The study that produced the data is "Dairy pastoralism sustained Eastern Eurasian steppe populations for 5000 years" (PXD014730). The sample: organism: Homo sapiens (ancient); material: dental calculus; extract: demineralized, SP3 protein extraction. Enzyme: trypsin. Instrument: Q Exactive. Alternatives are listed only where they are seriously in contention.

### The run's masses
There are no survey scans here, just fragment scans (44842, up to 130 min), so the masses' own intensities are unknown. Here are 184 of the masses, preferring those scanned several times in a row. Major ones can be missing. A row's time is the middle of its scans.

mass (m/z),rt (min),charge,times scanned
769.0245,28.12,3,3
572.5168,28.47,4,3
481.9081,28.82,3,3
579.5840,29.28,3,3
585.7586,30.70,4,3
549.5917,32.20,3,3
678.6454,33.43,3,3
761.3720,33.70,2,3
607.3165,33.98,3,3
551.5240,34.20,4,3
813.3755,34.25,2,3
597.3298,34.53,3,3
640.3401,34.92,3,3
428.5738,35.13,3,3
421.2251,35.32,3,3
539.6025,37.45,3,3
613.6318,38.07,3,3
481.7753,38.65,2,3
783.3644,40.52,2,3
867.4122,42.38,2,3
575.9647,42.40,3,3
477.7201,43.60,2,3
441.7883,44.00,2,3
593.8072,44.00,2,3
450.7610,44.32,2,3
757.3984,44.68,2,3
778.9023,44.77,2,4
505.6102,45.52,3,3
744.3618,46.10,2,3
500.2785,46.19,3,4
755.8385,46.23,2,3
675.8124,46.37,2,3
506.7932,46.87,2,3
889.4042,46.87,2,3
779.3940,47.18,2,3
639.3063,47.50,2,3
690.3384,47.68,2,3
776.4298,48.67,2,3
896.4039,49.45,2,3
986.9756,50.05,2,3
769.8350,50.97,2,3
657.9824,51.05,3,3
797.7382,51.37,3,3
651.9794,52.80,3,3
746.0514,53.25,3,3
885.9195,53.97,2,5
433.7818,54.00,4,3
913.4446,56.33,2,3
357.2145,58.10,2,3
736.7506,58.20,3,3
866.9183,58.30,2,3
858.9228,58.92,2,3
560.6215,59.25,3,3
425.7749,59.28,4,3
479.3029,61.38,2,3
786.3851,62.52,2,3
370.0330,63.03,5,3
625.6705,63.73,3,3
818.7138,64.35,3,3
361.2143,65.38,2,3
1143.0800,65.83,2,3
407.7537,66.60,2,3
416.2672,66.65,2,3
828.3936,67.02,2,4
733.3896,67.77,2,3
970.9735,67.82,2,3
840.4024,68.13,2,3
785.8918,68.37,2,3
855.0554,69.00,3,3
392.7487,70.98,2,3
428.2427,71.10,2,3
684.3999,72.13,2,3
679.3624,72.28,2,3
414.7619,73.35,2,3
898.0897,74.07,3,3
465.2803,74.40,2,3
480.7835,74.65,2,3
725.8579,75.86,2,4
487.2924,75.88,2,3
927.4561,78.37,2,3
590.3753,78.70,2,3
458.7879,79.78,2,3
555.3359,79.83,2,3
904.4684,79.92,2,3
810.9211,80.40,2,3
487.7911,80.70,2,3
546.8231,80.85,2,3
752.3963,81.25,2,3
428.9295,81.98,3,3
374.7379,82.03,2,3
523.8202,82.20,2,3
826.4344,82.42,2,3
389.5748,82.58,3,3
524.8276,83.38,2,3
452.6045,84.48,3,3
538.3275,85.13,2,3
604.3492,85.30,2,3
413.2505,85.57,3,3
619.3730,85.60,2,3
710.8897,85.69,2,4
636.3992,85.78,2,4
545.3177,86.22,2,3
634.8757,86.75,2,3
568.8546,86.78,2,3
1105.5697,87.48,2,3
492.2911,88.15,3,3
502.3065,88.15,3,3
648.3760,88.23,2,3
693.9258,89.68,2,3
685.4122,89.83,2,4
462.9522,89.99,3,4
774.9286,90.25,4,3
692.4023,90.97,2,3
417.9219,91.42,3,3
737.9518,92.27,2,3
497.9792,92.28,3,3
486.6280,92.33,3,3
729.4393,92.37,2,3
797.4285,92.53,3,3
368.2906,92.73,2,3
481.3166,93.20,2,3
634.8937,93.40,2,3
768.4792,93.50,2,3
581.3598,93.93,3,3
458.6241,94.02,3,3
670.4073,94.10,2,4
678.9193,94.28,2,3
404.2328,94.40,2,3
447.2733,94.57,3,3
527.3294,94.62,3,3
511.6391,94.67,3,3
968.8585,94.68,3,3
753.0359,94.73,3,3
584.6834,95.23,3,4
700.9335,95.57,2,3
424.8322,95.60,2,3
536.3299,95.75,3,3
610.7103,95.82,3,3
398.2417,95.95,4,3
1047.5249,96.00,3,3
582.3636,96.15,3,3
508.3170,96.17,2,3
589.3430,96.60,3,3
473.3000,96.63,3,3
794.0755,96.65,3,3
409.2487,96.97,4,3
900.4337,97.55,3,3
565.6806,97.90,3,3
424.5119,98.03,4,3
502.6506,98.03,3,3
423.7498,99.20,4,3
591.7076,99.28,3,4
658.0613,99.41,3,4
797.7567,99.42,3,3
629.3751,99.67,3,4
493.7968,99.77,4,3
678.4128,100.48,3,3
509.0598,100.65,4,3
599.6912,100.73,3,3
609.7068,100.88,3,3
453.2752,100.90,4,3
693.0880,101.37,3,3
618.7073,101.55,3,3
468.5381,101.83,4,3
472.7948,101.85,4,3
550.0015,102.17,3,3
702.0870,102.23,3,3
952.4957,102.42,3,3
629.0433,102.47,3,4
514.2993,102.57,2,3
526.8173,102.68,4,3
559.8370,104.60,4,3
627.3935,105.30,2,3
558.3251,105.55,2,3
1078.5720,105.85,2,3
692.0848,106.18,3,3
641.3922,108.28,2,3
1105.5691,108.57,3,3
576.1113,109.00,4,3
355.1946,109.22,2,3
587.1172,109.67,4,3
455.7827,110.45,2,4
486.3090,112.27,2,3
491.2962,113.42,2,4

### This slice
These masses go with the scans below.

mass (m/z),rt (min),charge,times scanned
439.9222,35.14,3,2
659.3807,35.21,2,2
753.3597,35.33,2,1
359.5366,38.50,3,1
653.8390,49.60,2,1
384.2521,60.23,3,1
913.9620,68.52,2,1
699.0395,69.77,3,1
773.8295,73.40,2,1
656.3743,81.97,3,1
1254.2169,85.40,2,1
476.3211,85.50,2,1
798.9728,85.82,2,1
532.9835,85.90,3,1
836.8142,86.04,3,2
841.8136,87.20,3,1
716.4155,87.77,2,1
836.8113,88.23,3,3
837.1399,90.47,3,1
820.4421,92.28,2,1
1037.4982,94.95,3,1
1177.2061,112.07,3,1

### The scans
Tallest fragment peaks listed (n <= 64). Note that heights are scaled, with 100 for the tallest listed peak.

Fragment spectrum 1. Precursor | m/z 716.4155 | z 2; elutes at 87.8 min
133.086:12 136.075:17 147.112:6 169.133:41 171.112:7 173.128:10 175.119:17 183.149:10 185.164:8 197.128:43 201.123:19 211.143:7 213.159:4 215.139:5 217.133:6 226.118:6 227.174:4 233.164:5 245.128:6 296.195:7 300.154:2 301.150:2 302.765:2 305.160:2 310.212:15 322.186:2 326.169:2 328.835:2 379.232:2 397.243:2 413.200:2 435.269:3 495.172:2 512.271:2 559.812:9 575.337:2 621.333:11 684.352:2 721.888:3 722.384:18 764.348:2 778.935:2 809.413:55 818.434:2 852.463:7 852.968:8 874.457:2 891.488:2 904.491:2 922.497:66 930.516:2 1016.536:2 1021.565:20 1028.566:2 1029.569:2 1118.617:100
Assigned peaks:
175.119 → y1
322.186 → y2
435.269 → y3
621.333 → y5
722.384 → y6
809.413 → y7
922.497 → y8
1021.565 → y9
1118.617 → y10
559.812 → y10^2+
201.123 → b2
305.160 → y2-NH3
904.491 → y8-H2O
296.195 → b3-H2O
173.128 → a2
169.133 → int. PV-CO
183.149 → int. IP-CO
185.164 → int. VI-CO
197.128 → int. PV
211.143 → int. IP
213.159 → int. VI
300.154 → int. GEI
310.212 → int. IPV
397.243 → int. SIPV
Candidate: LSIPVISTGEIFR
ID confidence: 99%

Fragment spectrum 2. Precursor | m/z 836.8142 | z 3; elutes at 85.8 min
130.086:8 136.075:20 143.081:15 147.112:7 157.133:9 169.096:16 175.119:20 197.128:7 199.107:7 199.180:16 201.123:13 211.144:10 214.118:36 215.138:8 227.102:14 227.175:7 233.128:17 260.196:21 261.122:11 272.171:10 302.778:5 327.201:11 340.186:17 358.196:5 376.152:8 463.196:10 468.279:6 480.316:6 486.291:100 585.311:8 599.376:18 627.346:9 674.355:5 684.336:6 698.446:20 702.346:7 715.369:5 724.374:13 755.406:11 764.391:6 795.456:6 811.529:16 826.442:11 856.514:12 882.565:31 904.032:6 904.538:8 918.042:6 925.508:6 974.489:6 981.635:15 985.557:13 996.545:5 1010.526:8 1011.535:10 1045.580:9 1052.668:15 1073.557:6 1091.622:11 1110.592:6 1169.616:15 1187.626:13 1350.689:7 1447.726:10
Assigned peaks:
147.112 → y1
260.196 → y2
486.291 → y4
599.376 → y5
698.446 → y6
811.529 → y7
882.565 → y8
981.635 → y9
1052.668 → y10
904.032 → y18^2+
143.081 → b2
214.118 → b3
327.201 → b4
702.346 → b7
764.391 → b16^2+
130.086 → y1-NH3
468.279 → y4-H2O
684.336 → b7-H2O
1010.526 → b10-H2O
674.355 → a7
199.107 → int. PT
211.144 → int. IP
227.102 → int. PE
340.186 → int. LPE
376.152 → int. LN[Deamidated]M[Oxidation]
904.538 → y18^2+ isotope
1011.535 → b10-H2O isotope
Candidate: AAALN[Deamidated]M[Oxidation]IPTKTGAAQAVALVLPELK
ID confidence: 90%

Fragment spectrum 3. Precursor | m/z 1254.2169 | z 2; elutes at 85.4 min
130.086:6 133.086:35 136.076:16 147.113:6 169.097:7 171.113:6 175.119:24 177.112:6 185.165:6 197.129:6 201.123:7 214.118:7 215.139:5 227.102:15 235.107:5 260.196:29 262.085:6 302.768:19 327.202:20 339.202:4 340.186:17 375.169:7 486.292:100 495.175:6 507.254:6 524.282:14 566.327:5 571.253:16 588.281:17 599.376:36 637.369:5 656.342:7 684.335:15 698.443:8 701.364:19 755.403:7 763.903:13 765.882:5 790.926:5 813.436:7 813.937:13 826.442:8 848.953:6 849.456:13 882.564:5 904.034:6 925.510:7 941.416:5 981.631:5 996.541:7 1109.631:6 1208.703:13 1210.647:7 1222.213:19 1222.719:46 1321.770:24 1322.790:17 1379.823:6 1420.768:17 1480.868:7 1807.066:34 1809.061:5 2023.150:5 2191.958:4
Against scan 2, the neutral mass is about 1.00 Da lighter. Recurring here: that scan's y1, y2, y4, y5, y6, y8, y9 and y18^2+. Moved by the same mass, divided by the ion's charge: scan 2's b16^2+ to 763.903.
Assigned peaks:
147.113 → y1
260.196 → y2
486.292 → y4
599.376 → y5
698.443 → y6
882.564 → y8
981.631 → y9
1322.790 → y13
1379.823 → y14
1480.868 → y15
1807.066 → y18
904.034 → y18^2+
214.118 → b3
327.202 → b4
588.281 → b6
701.364 → b7
763.903 → b16^2+
813.436 → b17^2+
848.953 → b18^2+
130.086 → y1-NH3
524.282 → b6-CH4SO
571.253 → b6-NH3
637.369 → b7-CH4SO
684.335 → b7-NH3
1222.213 → precursor-CH4SO^2+
171.113 → int. AV
227.102 → int. PE
262.085 → int. NM[Oxidation]
340.186 → int. LPE
375.169 → int. LNM[Oxidation]
1222.719 → precursor-CH4SO^2+ isotope
Candidate: AAALNM[Oxidation]IPTKTGAAQAVALVLPELK
ID confidence: 99%

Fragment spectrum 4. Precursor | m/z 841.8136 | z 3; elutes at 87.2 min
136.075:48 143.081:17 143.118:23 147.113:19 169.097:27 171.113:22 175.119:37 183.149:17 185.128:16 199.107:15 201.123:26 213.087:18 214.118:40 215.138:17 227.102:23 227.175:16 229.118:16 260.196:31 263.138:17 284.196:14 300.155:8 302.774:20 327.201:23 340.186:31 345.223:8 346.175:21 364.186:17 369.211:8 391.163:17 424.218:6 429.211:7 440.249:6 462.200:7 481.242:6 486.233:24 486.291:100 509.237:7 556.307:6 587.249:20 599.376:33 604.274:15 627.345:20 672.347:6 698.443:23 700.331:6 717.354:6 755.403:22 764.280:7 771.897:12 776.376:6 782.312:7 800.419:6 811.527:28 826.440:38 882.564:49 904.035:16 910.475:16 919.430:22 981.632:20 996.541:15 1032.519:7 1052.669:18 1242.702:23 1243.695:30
Relative to scan 3, the neutral mass is about 16.00 Da heavier. Shared peaks include scan 3's y1, y2, y4, y5, y6, y8, y9 and y18^2+. Moved by the same mass, divided by the ion's charge: scan 3's b6 to 604.274, b7 to 717.354, b16^2+ to 771.897.
Assigned peaks:
147.113 → y1
260.196 → y2
486.291 → y4
599.376 → y5
698.443 → y6
811.527 → y7
882.564 → y8
981.632 → y9
1052.669 → y10
904.035 → y18^2+
143.081 → b2
214.118 → b3
327.201 → b4
604.274 → b6
717.354 → b7
672.347 → b14^2+
771.897 → b16^2+
424.218 → b5-NH3
587.249 → b6-NH3
700.331 → b7-NH3
284.196 → int. VAL
340.186 → int. LPE
391.163 → int. LNM[Dioxidation]
462.200 → int. ALNM[Dioxidation]
556.307 → int. PTKTGA
Candidate: AAALNM[Dioxidation]IPTKTGAAQAVALVLPELK
ID confidence: 90%

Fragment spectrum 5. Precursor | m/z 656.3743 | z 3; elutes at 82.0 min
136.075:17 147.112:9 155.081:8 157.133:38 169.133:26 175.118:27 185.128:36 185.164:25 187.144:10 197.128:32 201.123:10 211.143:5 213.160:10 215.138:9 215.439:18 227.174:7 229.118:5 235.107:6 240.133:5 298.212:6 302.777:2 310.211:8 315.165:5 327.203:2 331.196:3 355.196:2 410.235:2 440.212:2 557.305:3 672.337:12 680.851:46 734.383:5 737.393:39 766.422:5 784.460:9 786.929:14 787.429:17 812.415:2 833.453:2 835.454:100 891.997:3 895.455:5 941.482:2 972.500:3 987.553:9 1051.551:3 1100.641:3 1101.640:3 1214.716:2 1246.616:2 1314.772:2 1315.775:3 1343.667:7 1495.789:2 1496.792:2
Assigned peaks:
175.118 → y1
766.422 → y6
680.851 → y11^2+
737.393 → y12^2+
786.929 → y13^2+
835.454 → y14^2+
557.305 → y14^3+
891.997 → y15^2+
185.128 → b2
298.212 → b3
1246.616 → y10-NH3
1343.667 → y11-NH3
672.337 → y11-NH3^2+
157.133 → a2
169.133 → int. PV-CO
185.164 → int. VI-CO
197.128 → int. PV
211.143 → int. IP
213.160 → int. VI
227.174 → int. LI
235.107 → int. YA
310.211 → int. IPV
136.075 → Imm-Y
787.429 → y13^2+ isotope
Candidate: ALIPVIPPRDEFPYAIR
ID confidence: 99%

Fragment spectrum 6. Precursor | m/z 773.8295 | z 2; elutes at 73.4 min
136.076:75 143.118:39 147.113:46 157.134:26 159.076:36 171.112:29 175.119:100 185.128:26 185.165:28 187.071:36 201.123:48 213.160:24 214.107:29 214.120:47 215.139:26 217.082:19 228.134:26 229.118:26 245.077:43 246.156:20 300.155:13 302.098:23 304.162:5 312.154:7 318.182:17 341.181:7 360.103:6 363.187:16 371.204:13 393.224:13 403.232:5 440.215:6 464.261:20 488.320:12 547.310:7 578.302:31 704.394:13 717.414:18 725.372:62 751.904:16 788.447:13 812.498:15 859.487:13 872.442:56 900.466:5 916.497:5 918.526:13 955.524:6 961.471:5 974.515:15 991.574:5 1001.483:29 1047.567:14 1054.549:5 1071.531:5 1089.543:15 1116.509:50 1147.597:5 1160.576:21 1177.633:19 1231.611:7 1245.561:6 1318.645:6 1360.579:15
Assigned peaks:
175.119 → y1
246.156 → y2
393.224 → y3
464.261 → y4
578.302 → y5
725.372 → y6
363.187 → y6^2+
872.442 → y7
1001.483 → y8
1116.509 → y9
1245.561 → y10
1360.579 → y11
187.071 → b2
302.098 → b3
159.076 → a2
360.103 → int. DED
Candidate: GEDEDEFFNAFAR
ID confidence: 99%

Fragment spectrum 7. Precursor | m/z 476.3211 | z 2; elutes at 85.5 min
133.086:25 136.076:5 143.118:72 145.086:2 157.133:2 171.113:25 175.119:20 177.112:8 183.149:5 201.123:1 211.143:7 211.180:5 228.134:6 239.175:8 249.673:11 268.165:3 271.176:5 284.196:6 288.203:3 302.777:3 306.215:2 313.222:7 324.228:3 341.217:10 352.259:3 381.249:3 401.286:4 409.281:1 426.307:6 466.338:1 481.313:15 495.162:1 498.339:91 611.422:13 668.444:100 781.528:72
Assigned peaks:
175.119 → y1
288.203 → y2
401.286 → y3
498.339 → y4
249.673 → y4^2+
611.422 → y5
306.215 → y5^2+
668.444 → y6
781.528 → y7
171.113 → b2
284.196 → b3
341.217 → b4
271.176 → y2-NH3
481.313 → y4-NH3
143.118 → a2
313.222 → a4
183.149 → int. LP-CO
211.143 → int. LP
268.165 → int. GLP
324.228 → int. LPL
381.249 → int. LGLP
Candidate: GILGLPLIR
ID confidence: 99%

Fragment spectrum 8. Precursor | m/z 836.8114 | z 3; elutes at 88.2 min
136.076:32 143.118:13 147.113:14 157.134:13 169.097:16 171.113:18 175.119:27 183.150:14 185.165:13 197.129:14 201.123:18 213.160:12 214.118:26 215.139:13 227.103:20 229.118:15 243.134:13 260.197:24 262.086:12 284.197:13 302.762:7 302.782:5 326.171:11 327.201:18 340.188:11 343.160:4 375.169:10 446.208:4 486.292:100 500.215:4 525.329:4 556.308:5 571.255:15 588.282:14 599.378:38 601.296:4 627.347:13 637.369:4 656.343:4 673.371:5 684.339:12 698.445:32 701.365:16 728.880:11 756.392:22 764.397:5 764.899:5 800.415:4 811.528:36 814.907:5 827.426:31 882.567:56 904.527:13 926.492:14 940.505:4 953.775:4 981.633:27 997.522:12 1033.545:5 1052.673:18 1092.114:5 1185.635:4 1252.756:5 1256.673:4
Same precursor as scan 2, but 2 min later. A modification may sit on another residue here, which would move the fragments between the two sites. The peaks in common include that scan's y2, y4, y5, y6, y7, y8, y9 and y10.
Assigned peaks:
147.113 → y1
260.197 → y2
486.292 → y4
599.378 → y5
698.445 → y6
811.528 → y7
882.567 → y8
981.633 → y9
1052.673 → y10
1252.756 → y12
904.527 → y18^2+
214.118 → b3
327.201 → b4
588.282 → b6
701.365 → b7
1185.635 → b12
1256.673 → b13
728.880 → b15^2+
764.397 → b16^2+
571.255 → b6-NH3
637.369 → b7-CH4SO
684.339 → b7-NH3
673.371 → a7
143.118 → int. AV-CO
171.113 → int. AV
185.165 → int. LV-CO
213.160 → int. LV
215.139 → int. EL-CO
227.103 → int. PE
243.134 → int. EL
262.086 → int. NM[Oxidation]
284.197 → int. VAL
340.188 → int. LPE
343.160 → int. AAQ[Deamidated]A
375.169 → int. LNM[Oxidation]
446.208 → int. ALNM[Oxidation]
556.308 → int. PTKTGA
764.899 → b16^2+ isotope
Candidate: AAALNM[Oxidation]IPTKTGAAQ[Deamidated]AVALVLPELK
ID confidence: 98%

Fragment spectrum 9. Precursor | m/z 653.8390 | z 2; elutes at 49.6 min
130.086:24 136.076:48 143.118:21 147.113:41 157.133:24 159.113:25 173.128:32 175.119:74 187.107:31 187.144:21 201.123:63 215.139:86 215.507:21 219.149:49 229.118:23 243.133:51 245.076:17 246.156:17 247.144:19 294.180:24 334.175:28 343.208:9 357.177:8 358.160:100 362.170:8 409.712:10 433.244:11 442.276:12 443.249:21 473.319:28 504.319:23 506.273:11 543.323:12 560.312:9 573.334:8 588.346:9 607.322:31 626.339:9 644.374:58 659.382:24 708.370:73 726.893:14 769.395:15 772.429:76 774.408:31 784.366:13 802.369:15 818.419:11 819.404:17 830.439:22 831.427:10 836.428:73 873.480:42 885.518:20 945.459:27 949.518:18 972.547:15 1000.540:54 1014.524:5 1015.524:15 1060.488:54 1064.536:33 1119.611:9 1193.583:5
Assigned peaks:
175.119 → y1
246.156 → y2
506.273 → y4
607.322 → y5
708.370 → y6
836.428 → y7
949.518 → y8
1064.536 → y9
1193.583 → y10
243.133 → b2
358.160 → b3
442.276 → y4-CH4SO
543.323 → y5-CH4SO
644.374 → y6-CH4SO
772.429 → y7-CH4SO
818.419 → y7-H2O
819.404 → y7-NH3
409.712 → y7-H2O^2+
885.518 → y8-CH4SO
1000.540 → y9-CH4SO
784.366 → b7-NH3
215.139 → a2
357.177 → int. DIQ
Candidate: LEDIQTTLM[Oxidation]AR
ID confidence: 99%

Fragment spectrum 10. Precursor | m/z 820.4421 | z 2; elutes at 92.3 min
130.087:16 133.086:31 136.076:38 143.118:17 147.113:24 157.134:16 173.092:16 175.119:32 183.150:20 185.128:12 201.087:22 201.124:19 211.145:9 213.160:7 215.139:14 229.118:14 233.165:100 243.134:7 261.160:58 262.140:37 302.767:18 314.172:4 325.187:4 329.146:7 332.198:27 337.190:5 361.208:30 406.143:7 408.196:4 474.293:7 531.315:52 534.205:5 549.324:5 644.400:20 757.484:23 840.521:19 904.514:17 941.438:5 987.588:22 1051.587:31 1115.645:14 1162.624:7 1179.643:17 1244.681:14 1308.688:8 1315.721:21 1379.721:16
Assigned peaks:
147.113 → y1
262.140 → y2
361.208 → y3
474.293 → y4
531.315 → y5
644.400 → y6
757.484 → y7
904.514 → y8
1051.587 → y9
1179.643 → y10
1308.688 → y11
1379.721 → y12
261.160 → b2
332.198 → b3
130.087 → y1-NH3
840.521 → y8-CH4SO
987.588 → y9-CH4SO
1115.645 → y10-CH4SO
1162.624 → y10-NH3
1315.721 → y12-CH4SO
233.165 → a2
157.134 → int. LA-CO
173.092 → int. AE-CO
185.128 → int. LA
201.087 → int. AE
213.160 → int. IV
314.172 → int. LAE
329.146 → int. AEQ
408.196 → int. FM[Oxidation]L
Candidate: FLAEQFM[Oxidation]LLGIVDK
ID confidence: 99%

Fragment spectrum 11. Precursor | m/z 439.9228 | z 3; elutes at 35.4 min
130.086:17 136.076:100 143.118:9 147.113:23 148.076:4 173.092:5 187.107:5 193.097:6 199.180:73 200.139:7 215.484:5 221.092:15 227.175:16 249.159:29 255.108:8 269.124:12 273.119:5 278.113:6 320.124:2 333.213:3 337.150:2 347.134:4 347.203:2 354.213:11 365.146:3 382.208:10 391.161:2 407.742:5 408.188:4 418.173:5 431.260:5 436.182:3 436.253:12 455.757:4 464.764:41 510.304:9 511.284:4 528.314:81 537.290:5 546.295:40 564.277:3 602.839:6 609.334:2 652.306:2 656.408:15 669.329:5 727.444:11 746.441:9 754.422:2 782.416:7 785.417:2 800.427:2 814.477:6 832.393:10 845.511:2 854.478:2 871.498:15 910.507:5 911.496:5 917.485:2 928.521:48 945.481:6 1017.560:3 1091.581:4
Assigned peaks:
147.113 → y1
431.260 → y4
528.314 → y5
656.408 → y6
727.444 → y7
814.477 → y8
407.742 → y8^2+
871.498 → y9
436.253 → y9^2+
928.521 → y10
464.764 → y10^2+
1091.581 → y11
546.295 → y11^2+
602.839 → y12^2+
227.175 → b2
130.086 → y1-NH3
511.284 → y5-NH3
854.478 → y9-NH3
910.507 → y10-H2O
911.496 → y10-NH3
455.757 → y10-H2O^2+
537.290 → y11-H2O^2+
199.180 → a2
193.097 → int. YG-CO
200.139 → int. AK
221.092 → int. YG
269.124 → int. PGN
273.119 → int. GGSA
278.113 → int. YGG
354.213 → int. AKPG
365.146 → int. YGGS
382.208 → int. PGNI
136.076 → Imm-Y
Candidate: ILYGGSAKPGNIK
ID confidence: 99%

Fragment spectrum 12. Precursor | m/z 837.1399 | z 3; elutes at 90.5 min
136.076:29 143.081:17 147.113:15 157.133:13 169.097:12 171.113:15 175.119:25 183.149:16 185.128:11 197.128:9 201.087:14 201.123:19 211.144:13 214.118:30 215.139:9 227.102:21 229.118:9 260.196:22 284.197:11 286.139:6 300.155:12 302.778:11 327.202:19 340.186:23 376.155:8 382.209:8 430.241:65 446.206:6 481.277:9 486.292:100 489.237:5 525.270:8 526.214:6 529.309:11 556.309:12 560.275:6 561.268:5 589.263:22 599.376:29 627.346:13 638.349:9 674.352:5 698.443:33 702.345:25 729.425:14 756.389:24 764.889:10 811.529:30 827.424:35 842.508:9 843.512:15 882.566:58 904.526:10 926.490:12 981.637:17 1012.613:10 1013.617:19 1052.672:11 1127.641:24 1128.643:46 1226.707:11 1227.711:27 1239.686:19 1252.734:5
Compared with scan 2, this peptide measures about 0.98 Da heavier. The peaks in common include that scan's y2, y4, y5, y6, y7, y8, y9 and y10. Shifted by that mass, divided by the ion's charge: scan 2's b16^2+ to 764.889, y18^2+ to 904.526.
Assigned peaks:
147.113 → y1
260.196 → y2
486.292 → y4
599.376 → y5
698.443 → y6
811.529 → y7
882.566 → y8
981.637 → y9
1052.672 → y10
904.526 → y18^2+
143.081 → b2
214.118 → b3
327.202 → b4
589.263 → b6
702.345 → b7
764.889 → b16^2+
525.270 → b6-CH4SO
638.349 → b7-CH4SO
561.268 → a6
674.352 → a7
284.197 → int. VAL
300.155 → int. ALN[Deamidated]
340.186 → int. LPE
376.155 → int. LN[Deamidated]M[Oxidation]
489.237 → int. LN[Deamidated]M[Oxidation]I
556.309 → int. PTKTGA
Candidate: AAALN[Deamidated]M[Oxidation]IPTKTGAAQ[Deamidated]AVALVLPELK
ID confidence: 98%

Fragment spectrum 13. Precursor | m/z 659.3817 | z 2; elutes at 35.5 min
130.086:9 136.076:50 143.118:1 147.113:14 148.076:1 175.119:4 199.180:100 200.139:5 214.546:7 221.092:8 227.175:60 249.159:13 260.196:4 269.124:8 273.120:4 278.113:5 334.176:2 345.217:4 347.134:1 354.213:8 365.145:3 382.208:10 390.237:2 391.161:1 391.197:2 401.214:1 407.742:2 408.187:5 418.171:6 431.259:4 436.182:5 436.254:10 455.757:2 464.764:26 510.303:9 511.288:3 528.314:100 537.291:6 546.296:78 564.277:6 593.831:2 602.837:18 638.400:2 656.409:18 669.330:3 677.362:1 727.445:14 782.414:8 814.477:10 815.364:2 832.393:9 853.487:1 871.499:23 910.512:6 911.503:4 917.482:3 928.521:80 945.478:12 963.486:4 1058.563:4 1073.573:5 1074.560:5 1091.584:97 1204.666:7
The same neutral mass as scan 11, in a different charge state and at about the same time. Shared peaks include that scan's y8^2+, y9, y9^2+, y10, y10^2+, y11, y11^2+ and y12^2+.
Assigned peaks:
147.113 → y1
260.196 → y2
431.259 → y4
528.314 → y5
656.409 → y6
727.445 → y7
814.477 → y8
407.742 → y8^2+
871.499 → y9
436.254 → y9^2+
928.521 → y10
464.764 → y10^2+
1091.584 → y11
546.296 → y11^2+
1204.666 → y12
602.837 → y12^2+
227.175 → b2
390.237 → b3
1058.563 → b11
130.086 → y1-NH3
511.288 → y5-NH3
853.487 → y9-H2O
910.512 → y10-H2O
455.757 → y10-H2O^2+
1073.573 → y11-H2O
1074.560 → y11-NH3
537.291 → y11-H2O^2+
593.831 → y12-H2O^2+
199.180 → a2
200.139 → int. AK
221.092 → int. YG
269.124 → int. PGN
273.120 → int. GGSA
278.113 → int. YGG
334.176 → int. LYG
354.213 → int. AKPG
365.145 → int. YGGS
382.208 → int. PGNI
391.197 → int. LYGG
136.076 → Imm-Y
Candidate: ILYGGSAKPGNIK
ID confidence: 99%

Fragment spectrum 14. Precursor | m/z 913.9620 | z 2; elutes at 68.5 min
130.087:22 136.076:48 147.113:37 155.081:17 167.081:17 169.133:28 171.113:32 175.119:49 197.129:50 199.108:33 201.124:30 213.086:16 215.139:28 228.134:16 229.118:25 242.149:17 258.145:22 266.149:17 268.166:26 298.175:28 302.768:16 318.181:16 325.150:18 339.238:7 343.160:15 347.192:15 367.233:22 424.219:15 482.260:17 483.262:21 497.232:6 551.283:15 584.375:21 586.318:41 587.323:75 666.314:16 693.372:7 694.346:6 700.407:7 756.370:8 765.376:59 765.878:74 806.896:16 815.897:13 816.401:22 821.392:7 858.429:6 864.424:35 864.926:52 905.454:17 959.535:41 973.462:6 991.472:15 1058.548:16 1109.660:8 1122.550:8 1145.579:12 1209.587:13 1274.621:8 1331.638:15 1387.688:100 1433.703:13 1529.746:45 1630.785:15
Assigned peaks:
147.113 → y1
497.232 → y4
858.429 → y7
973.462 → y8
1274.621 → y11
1331.638 → y12
666.314 → y12^2+
1529.746 → y14
765.376 → y14^2+
1630.785 → y15
815.897 → y15^2+
864.424 → y16^2+
197.129 → b2
298.175 → b3
130.087 → y1-NH3
756.370 → y14-H2O^2+
806.896 → y15-H2O^2+
169.133 → a2
905.454 → precursor-NH3^2+
258.145 → int. GSL
343.160 → int. PTGS
765.878 → y14^2+ isotope
816.401 → y15^2+ isotope
864.926 → y16^2+ isotope
Candidate: VPTPTGSLTDLTFQAEK with a sodium ion in place of a proton (+21.982 Da) (unlocalised)
ID confidence: 90%

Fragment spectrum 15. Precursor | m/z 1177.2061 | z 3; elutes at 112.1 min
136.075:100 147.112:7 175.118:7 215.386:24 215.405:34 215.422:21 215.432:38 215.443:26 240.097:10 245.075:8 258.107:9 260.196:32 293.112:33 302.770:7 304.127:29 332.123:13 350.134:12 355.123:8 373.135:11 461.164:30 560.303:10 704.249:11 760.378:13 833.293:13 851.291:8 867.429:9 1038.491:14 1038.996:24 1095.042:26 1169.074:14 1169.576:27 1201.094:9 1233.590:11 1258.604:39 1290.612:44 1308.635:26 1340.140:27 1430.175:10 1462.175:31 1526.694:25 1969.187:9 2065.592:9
Assigned peaks:
147.112 → y1
260.196 → y2
560.303 → y5
760.378 → y7
1038.491 → y18^2+
1095.042 → y19^2+
1290.612 → y22^2+
1340.140 → y23^2+
1462.175 → y25^2+
350.134 → b3
1258.604 → y22-CH4SO^2+
1430.175 → y25-CH4SO^2+
332.123 → b3-H2O
461.164 → b4-H2O
704.249 → b6-H2O
833.293 → b7-H2O
240.097 → int. EQ-H2O
245.075 → int. DE
258.107 → int. EQ
293.112 → int. YE
355.123 → int. EQD-H2O
373.135 → int. EQD
136.075 → Imm-Y
1038.996 → y18^2+ isotope
Candidate: EGYEQDEVDEFLDEVVEAM[Oxidation]RQLEAENADLK
ID confidence: 90%

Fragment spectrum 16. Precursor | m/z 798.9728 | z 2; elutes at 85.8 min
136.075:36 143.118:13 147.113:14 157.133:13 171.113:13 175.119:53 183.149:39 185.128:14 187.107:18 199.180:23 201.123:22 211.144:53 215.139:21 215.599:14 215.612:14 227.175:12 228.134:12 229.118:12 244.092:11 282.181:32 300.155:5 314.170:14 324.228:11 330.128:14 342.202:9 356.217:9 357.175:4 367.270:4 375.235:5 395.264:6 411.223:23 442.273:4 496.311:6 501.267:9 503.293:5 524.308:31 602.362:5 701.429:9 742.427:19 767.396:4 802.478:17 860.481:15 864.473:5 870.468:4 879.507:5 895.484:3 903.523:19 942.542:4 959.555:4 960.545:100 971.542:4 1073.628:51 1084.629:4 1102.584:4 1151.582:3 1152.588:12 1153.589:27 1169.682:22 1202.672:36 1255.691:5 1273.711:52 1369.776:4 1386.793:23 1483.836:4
Assigned peaks:
175.119 → y1
375.235 → y3
503.293 → y4
602.362 → y5
701.429 → y6
802.478 → y7
903.523 → y8
960.545 → y9
1073.628 → y10
1202.672 → y11
1273.711 → y12
1386.793 → y13
1483.836 → y14
742.427 → y14^2+
211.144 → b2
324.228 → b3
395.264 → b4
524.308 → b5
942.542 → y9-H2O
1255.691 → y12-H2O
1369.776 → y13-NH3
183.149 → a2
367.270 → a4
496.311 → a5
143.118 → int. LG-CO
157.133 → int. LA-CO
171.113 → int. LG
185.128 → int. LA
201.123 → int. TV
228.134 → int. VQ
282.181 → int. PLA
300.155 → int. ELG
314.170 → int. LAE
411.223 → int. PLAE
Candidate: IPLAELGTTVVQSIR
ID confidence: 99%

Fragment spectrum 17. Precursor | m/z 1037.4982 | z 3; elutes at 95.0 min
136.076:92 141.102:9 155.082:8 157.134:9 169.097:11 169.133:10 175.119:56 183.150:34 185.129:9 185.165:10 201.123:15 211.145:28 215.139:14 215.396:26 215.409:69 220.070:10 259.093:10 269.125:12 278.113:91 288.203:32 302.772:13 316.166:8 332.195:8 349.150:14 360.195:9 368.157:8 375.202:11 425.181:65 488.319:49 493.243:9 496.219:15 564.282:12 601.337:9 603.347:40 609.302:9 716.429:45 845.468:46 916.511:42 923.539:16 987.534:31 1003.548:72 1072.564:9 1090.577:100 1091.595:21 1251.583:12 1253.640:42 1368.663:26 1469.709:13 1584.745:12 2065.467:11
Assigned peaks:
175.119 → y1
288.203 → y2
488.319 → y4
603.347 → y5
716.429 → y6
845.468 → y7
916.511 → y8
1003.548 → y9
1090.577 → y10
1253.640 → y11
1368.663 → y12
1469.709 → y13
1584.745 → y14
1251.583 → y24^2+
278.113 → b2
425.181 → b3
609.302 → b5
1072.564 → y10-H2O
141.102 → int. AP-CO
157.134 → int. IA-CO
169.097 → int. AP
183.150 → int. PL-CO
185.129 → int. IA
201.123 → int. SL
211.145 → int. PL
332.195 → int. FIA
375.202 → int. NFI
136.076 → Imm-Y
Candidate: YNFIAPLYGTGAGSNDTDYSSAELDSLLR
ID confidence: 98%

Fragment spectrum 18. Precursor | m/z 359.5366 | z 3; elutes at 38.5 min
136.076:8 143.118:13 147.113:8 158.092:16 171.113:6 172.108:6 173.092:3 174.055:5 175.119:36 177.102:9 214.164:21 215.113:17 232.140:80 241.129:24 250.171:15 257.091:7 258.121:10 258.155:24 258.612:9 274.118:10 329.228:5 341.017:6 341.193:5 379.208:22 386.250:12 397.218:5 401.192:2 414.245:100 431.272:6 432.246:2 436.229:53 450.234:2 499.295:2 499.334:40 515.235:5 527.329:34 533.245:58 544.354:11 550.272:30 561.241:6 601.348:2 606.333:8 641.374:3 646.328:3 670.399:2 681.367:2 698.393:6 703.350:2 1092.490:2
Assigned peaks:
175.119 → y1
232.140 → y2
379.208 → y3
436.229 → y4
550.272 → y5
258.155 → b2
414.245 → b4
527.329 → b5
641.374 → b6
698.393 → b7
158.092 → y1-NH3
215.113 → y2-NH3
533.245 → y5-NH3
646.328 → y6-NH3
703.350 → y7-NH3
241.129 → b2-NH3
397.218 → b4-NH3
681.367 → b7-NH3
329.228 → a3
386.250 → a4
499.334 → a5
670.399 → a7
143.118 → int. GI-CO
171.113 → int. GI
Candidate: TRVGINGFGR
ID confidence: 99%

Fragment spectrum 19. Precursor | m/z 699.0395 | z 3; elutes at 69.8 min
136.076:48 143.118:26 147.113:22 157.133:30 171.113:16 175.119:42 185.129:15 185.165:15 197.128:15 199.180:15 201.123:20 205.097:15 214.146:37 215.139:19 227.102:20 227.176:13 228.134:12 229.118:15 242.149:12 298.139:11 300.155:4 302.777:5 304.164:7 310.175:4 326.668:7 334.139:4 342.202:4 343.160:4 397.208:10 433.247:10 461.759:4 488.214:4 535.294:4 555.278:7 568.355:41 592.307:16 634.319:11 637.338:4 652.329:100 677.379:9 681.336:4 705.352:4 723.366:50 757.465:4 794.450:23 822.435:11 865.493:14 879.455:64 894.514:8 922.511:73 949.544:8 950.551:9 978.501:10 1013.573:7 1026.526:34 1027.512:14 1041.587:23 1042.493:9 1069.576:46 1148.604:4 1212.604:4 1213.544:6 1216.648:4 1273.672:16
Assigned peaks:
147.113 → y1
310.175 → y2
397.208 → y3
555.278 → y5
652.329 → y6
326.668 → y6^2+
723.366 → y7
822.435 → y8
879.455 → y9
1026.526 → y10
568.355 → b5
794.450 → b7
865.493 → b8
433.247 → b8^2+
922.511 → b9
461.759 → b9^2+
1069.576 → b10
535.294 → b10^2+
1216.648 → b11
1273.672 → b12
637.338 → b12^2+
634.319 → y6-H2O
705.352 → y7-H2O
1212.604 → y12-H2O
894.514 → a9
1041.587 → a10
143.118 → int. VA-CO
157.133 → int. AI-CO
171.113 → int. VA
185.129 → int. AI
205.097 → int. GF
227.102 → int. PE
228.134 → int. IN
298.139 → int. PEA
304.164 → int. FGV
343.160 → int. PGTS
136.076 → Imm-Y
Candidate: LRAINPEAGFFGVAPGTSYK
ID confidence: 99%

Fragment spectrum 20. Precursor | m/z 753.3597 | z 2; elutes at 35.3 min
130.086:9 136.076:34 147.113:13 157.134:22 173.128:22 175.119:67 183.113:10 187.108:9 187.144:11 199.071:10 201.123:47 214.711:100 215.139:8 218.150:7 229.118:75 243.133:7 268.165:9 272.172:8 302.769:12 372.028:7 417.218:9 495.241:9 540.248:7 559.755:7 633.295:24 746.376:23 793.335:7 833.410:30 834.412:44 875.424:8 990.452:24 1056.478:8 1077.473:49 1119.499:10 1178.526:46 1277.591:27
Assigned peaks:
175.119 → y1
417.218 → y3
633.295 → y5
746.376 → y6
875.424 → y7
990.452 → y8
1077.473 → y9
1178.526 → y10
1277.591 → y11
229.118 → b2
201.123 → a2
215.139 → int. EL-CO
243.133 → int. EL
Candidate: VEVTSDELSENQR
ID confidence: 99%

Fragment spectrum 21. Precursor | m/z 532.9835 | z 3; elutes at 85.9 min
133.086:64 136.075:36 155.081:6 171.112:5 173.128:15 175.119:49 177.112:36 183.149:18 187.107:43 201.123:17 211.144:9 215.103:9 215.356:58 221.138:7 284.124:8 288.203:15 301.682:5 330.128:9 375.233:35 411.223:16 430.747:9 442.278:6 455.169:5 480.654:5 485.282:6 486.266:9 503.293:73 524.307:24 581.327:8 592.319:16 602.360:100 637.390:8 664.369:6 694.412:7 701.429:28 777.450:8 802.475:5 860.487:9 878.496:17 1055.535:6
Same neutral mass as scan 16, in a different charge state and at about the same time. The peaks in common include that scan's b2, b5, y1, y3, y4, y5, y6 and y7.
Assigned peaks:
175.119 → y1
288.203 → y2
375.233 → y3
503.293 → y4
602.360 → y5
301.682 → y5^2+
701.429 → y6
802.475 → y7
211.144 → b2
524.307 → b5
637.390 → b6
694.412 → b7
485.282 → y4-H2O
486.266 → y4-NH3
777.450 → b8-H2O
878.496 → b9-H2O
183.149 → a2
171.112 → int. LG
173.128 → int. TV-CO
201.123 → int. TV
411.223 → int. PLAE
581.327 → int. PLAELG
Candidate: IPLAELGTTVVQSIR
ID confidence: 99%

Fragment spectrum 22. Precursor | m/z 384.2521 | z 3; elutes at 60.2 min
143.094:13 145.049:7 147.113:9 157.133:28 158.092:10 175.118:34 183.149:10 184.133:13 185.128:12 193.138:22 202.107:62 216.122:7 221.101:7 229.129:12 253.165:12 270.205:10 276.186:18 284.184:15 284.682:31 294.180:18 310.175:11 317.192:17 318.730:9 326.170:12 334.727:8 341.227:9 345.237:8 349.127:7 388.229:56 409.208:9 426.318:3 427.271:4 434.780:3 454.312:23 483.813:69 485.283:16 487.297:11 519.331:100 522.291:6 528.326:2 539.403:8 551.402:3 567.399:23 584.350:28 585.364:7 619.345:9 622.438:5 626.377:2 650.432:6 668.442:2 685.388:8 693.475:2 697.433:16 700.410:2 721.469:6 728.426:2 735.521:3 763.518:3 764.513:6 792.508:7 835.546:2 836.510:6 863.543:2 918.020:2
Assigned peaks:
175.118 → y1
317.192 → y3
388.229 → y4
487.297 → y5
584.350 → y6
697.433 → y7
427.271 → y8^2+
483.813 → y9^2+
519.331 → y10^2+
185.128 → b2
454.312 → b4
567.399 → b5
763.518 → b7
158.092 → y1-NH3
229.129 → y2-NH3
836.510 → y8-NH3
157.133 → a2
426.318 → a4
539.403 → a5
735.521 → a7
341.227 → int. ALR
Candidate: LALRLPVAAAR
ID confidence: 99%

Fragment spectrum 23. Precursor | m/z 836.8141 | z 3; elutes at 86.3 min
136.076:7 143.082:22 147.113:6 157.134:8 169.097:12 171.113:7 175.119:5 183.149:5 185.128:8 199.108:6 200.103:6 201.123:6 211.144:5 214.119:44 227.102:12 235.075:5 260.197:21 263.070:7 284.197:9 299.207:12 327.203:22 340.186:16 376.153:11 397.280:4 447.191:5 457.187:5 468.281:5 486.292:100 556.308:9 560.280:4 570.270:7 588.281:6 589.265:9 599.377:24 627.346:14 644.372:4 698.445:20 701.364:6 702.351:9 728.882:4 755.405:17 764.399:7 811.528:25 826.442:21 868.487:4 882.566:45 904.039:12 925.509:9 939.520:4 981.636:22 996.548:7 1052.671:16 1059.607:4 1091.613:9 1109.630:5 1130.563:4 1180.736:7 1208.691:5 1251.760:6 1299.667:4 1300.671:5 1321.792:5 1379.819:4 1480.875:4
Same precursor as scan 2. Recurring here: that scan's y4, y5, y6, y7, y8, y9, y10 and y18^2+.
Assigned peaks:
147.113 → y1
260.197 → y2
486.292 → y4
599.377 → y5
698.445 → y6
811.528 → y7
882.566 → y8
981.636 → y9
1052.671 → y10
1180.736 → y11
1251.760 → y12
1379.819 → y14
1480.875 → y15
904.039 → y18^2+
1091.613 → y21^2+
143.082 → b2
214.119 → b3
327.203 → b4
589.265 → b6
702.351 → b7
728.882 → b15^2+
764.399 → b16^2+
468.281 → y4-H2O
1059.607 → y21-CH4SO^2+
299.207 → a4
157.134 → int. AL-CO
171.113 → int. AV
183.149 → int. IP-CO
185.128 → int. AL
199.108 → int. PT
200.103 → int. AQ
211.144 → int. IP
227.102 → int. PE
235.075 → int. N[Deamidated]M[Oxidation]-CO
263.070 → int. N[Deamidated]M[Oxidation]
284.197 → int. VAL
340.186 → int. LPE
376.153 → int. LN[Deamidated]M[Oxidation]
397.280 → int. ALVL
447.191 → int. ALN[Deamidated]M[Oxidation]
556.308 → int. PTKTGA
Candidate: AAALN[Deamidated]M[Oxidation]IPTKTGAAQAVALVLPELK
ID confidence: 70%
Other candidates: AAALNM[Oxidation]IPTKTGAAQAVALVLPELK at M+1, probability 15%
Either deamidation, or the instrument picked a heavier isotope.

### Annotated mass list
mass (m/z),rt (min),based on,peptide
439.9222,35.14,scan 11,ILYGGSAKPGNIK
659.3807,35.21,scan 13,ILYGGSAKPGNIK
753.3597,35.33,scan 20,VEVTSDELSENQR
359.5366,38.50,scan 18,TRVGINGFGR
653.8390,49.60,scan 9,LEDIQTTLM[Oxidation]AR
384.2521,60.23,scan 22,LALRLPVAAAR
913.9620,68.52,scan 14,"VPTPTGSLTDLTFQAEK plus a sodium ion in place of a proton (+21.982 Da), site not determined"
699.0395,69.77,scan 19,LRAINPEAGFFGVAPGTSYK
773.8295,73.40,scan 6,GEDEDEFFNAFAR
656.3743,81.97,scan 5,ALIPVIPPRDEFPYAIR
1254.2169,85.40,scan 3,AAALNM[Oxidation]IPTKTGAAQAVALVLPELK
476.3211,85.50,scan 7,GILGLPLIR
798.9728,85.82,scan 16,IPLAELGTTVVQSIR
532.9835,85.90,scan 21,IPLAELGTTVVQSIR
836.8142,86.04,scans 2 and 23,AAALN[Deamidated]M[Oxidation]IPTKTGAAQAVALVLPELK
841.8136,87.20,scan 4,AAALNM[Dioxidation]IPTKTGAAQAVALVLPELK
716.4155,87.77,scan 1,LSIPVISTGEIFR
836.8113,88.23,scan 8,AAALNM[Oxidation]IPTKTGAAQ[Deamidated]AVALVLPELK
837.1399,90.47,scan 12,AAALN[Deamidated]M[Oxidation]IPTKTGAAQ[Deamidated]AVALVLPELK
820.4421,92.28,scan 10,FLAEQFM[Oxidation]LLGIVDK
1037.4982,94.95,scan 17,YNFIAPLYGTGAGSNDTDYSSAELDSLLR
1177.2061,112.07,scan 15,EGYEQDEVDEFLDEVVEAM[Oxidation]RQLEAENADLK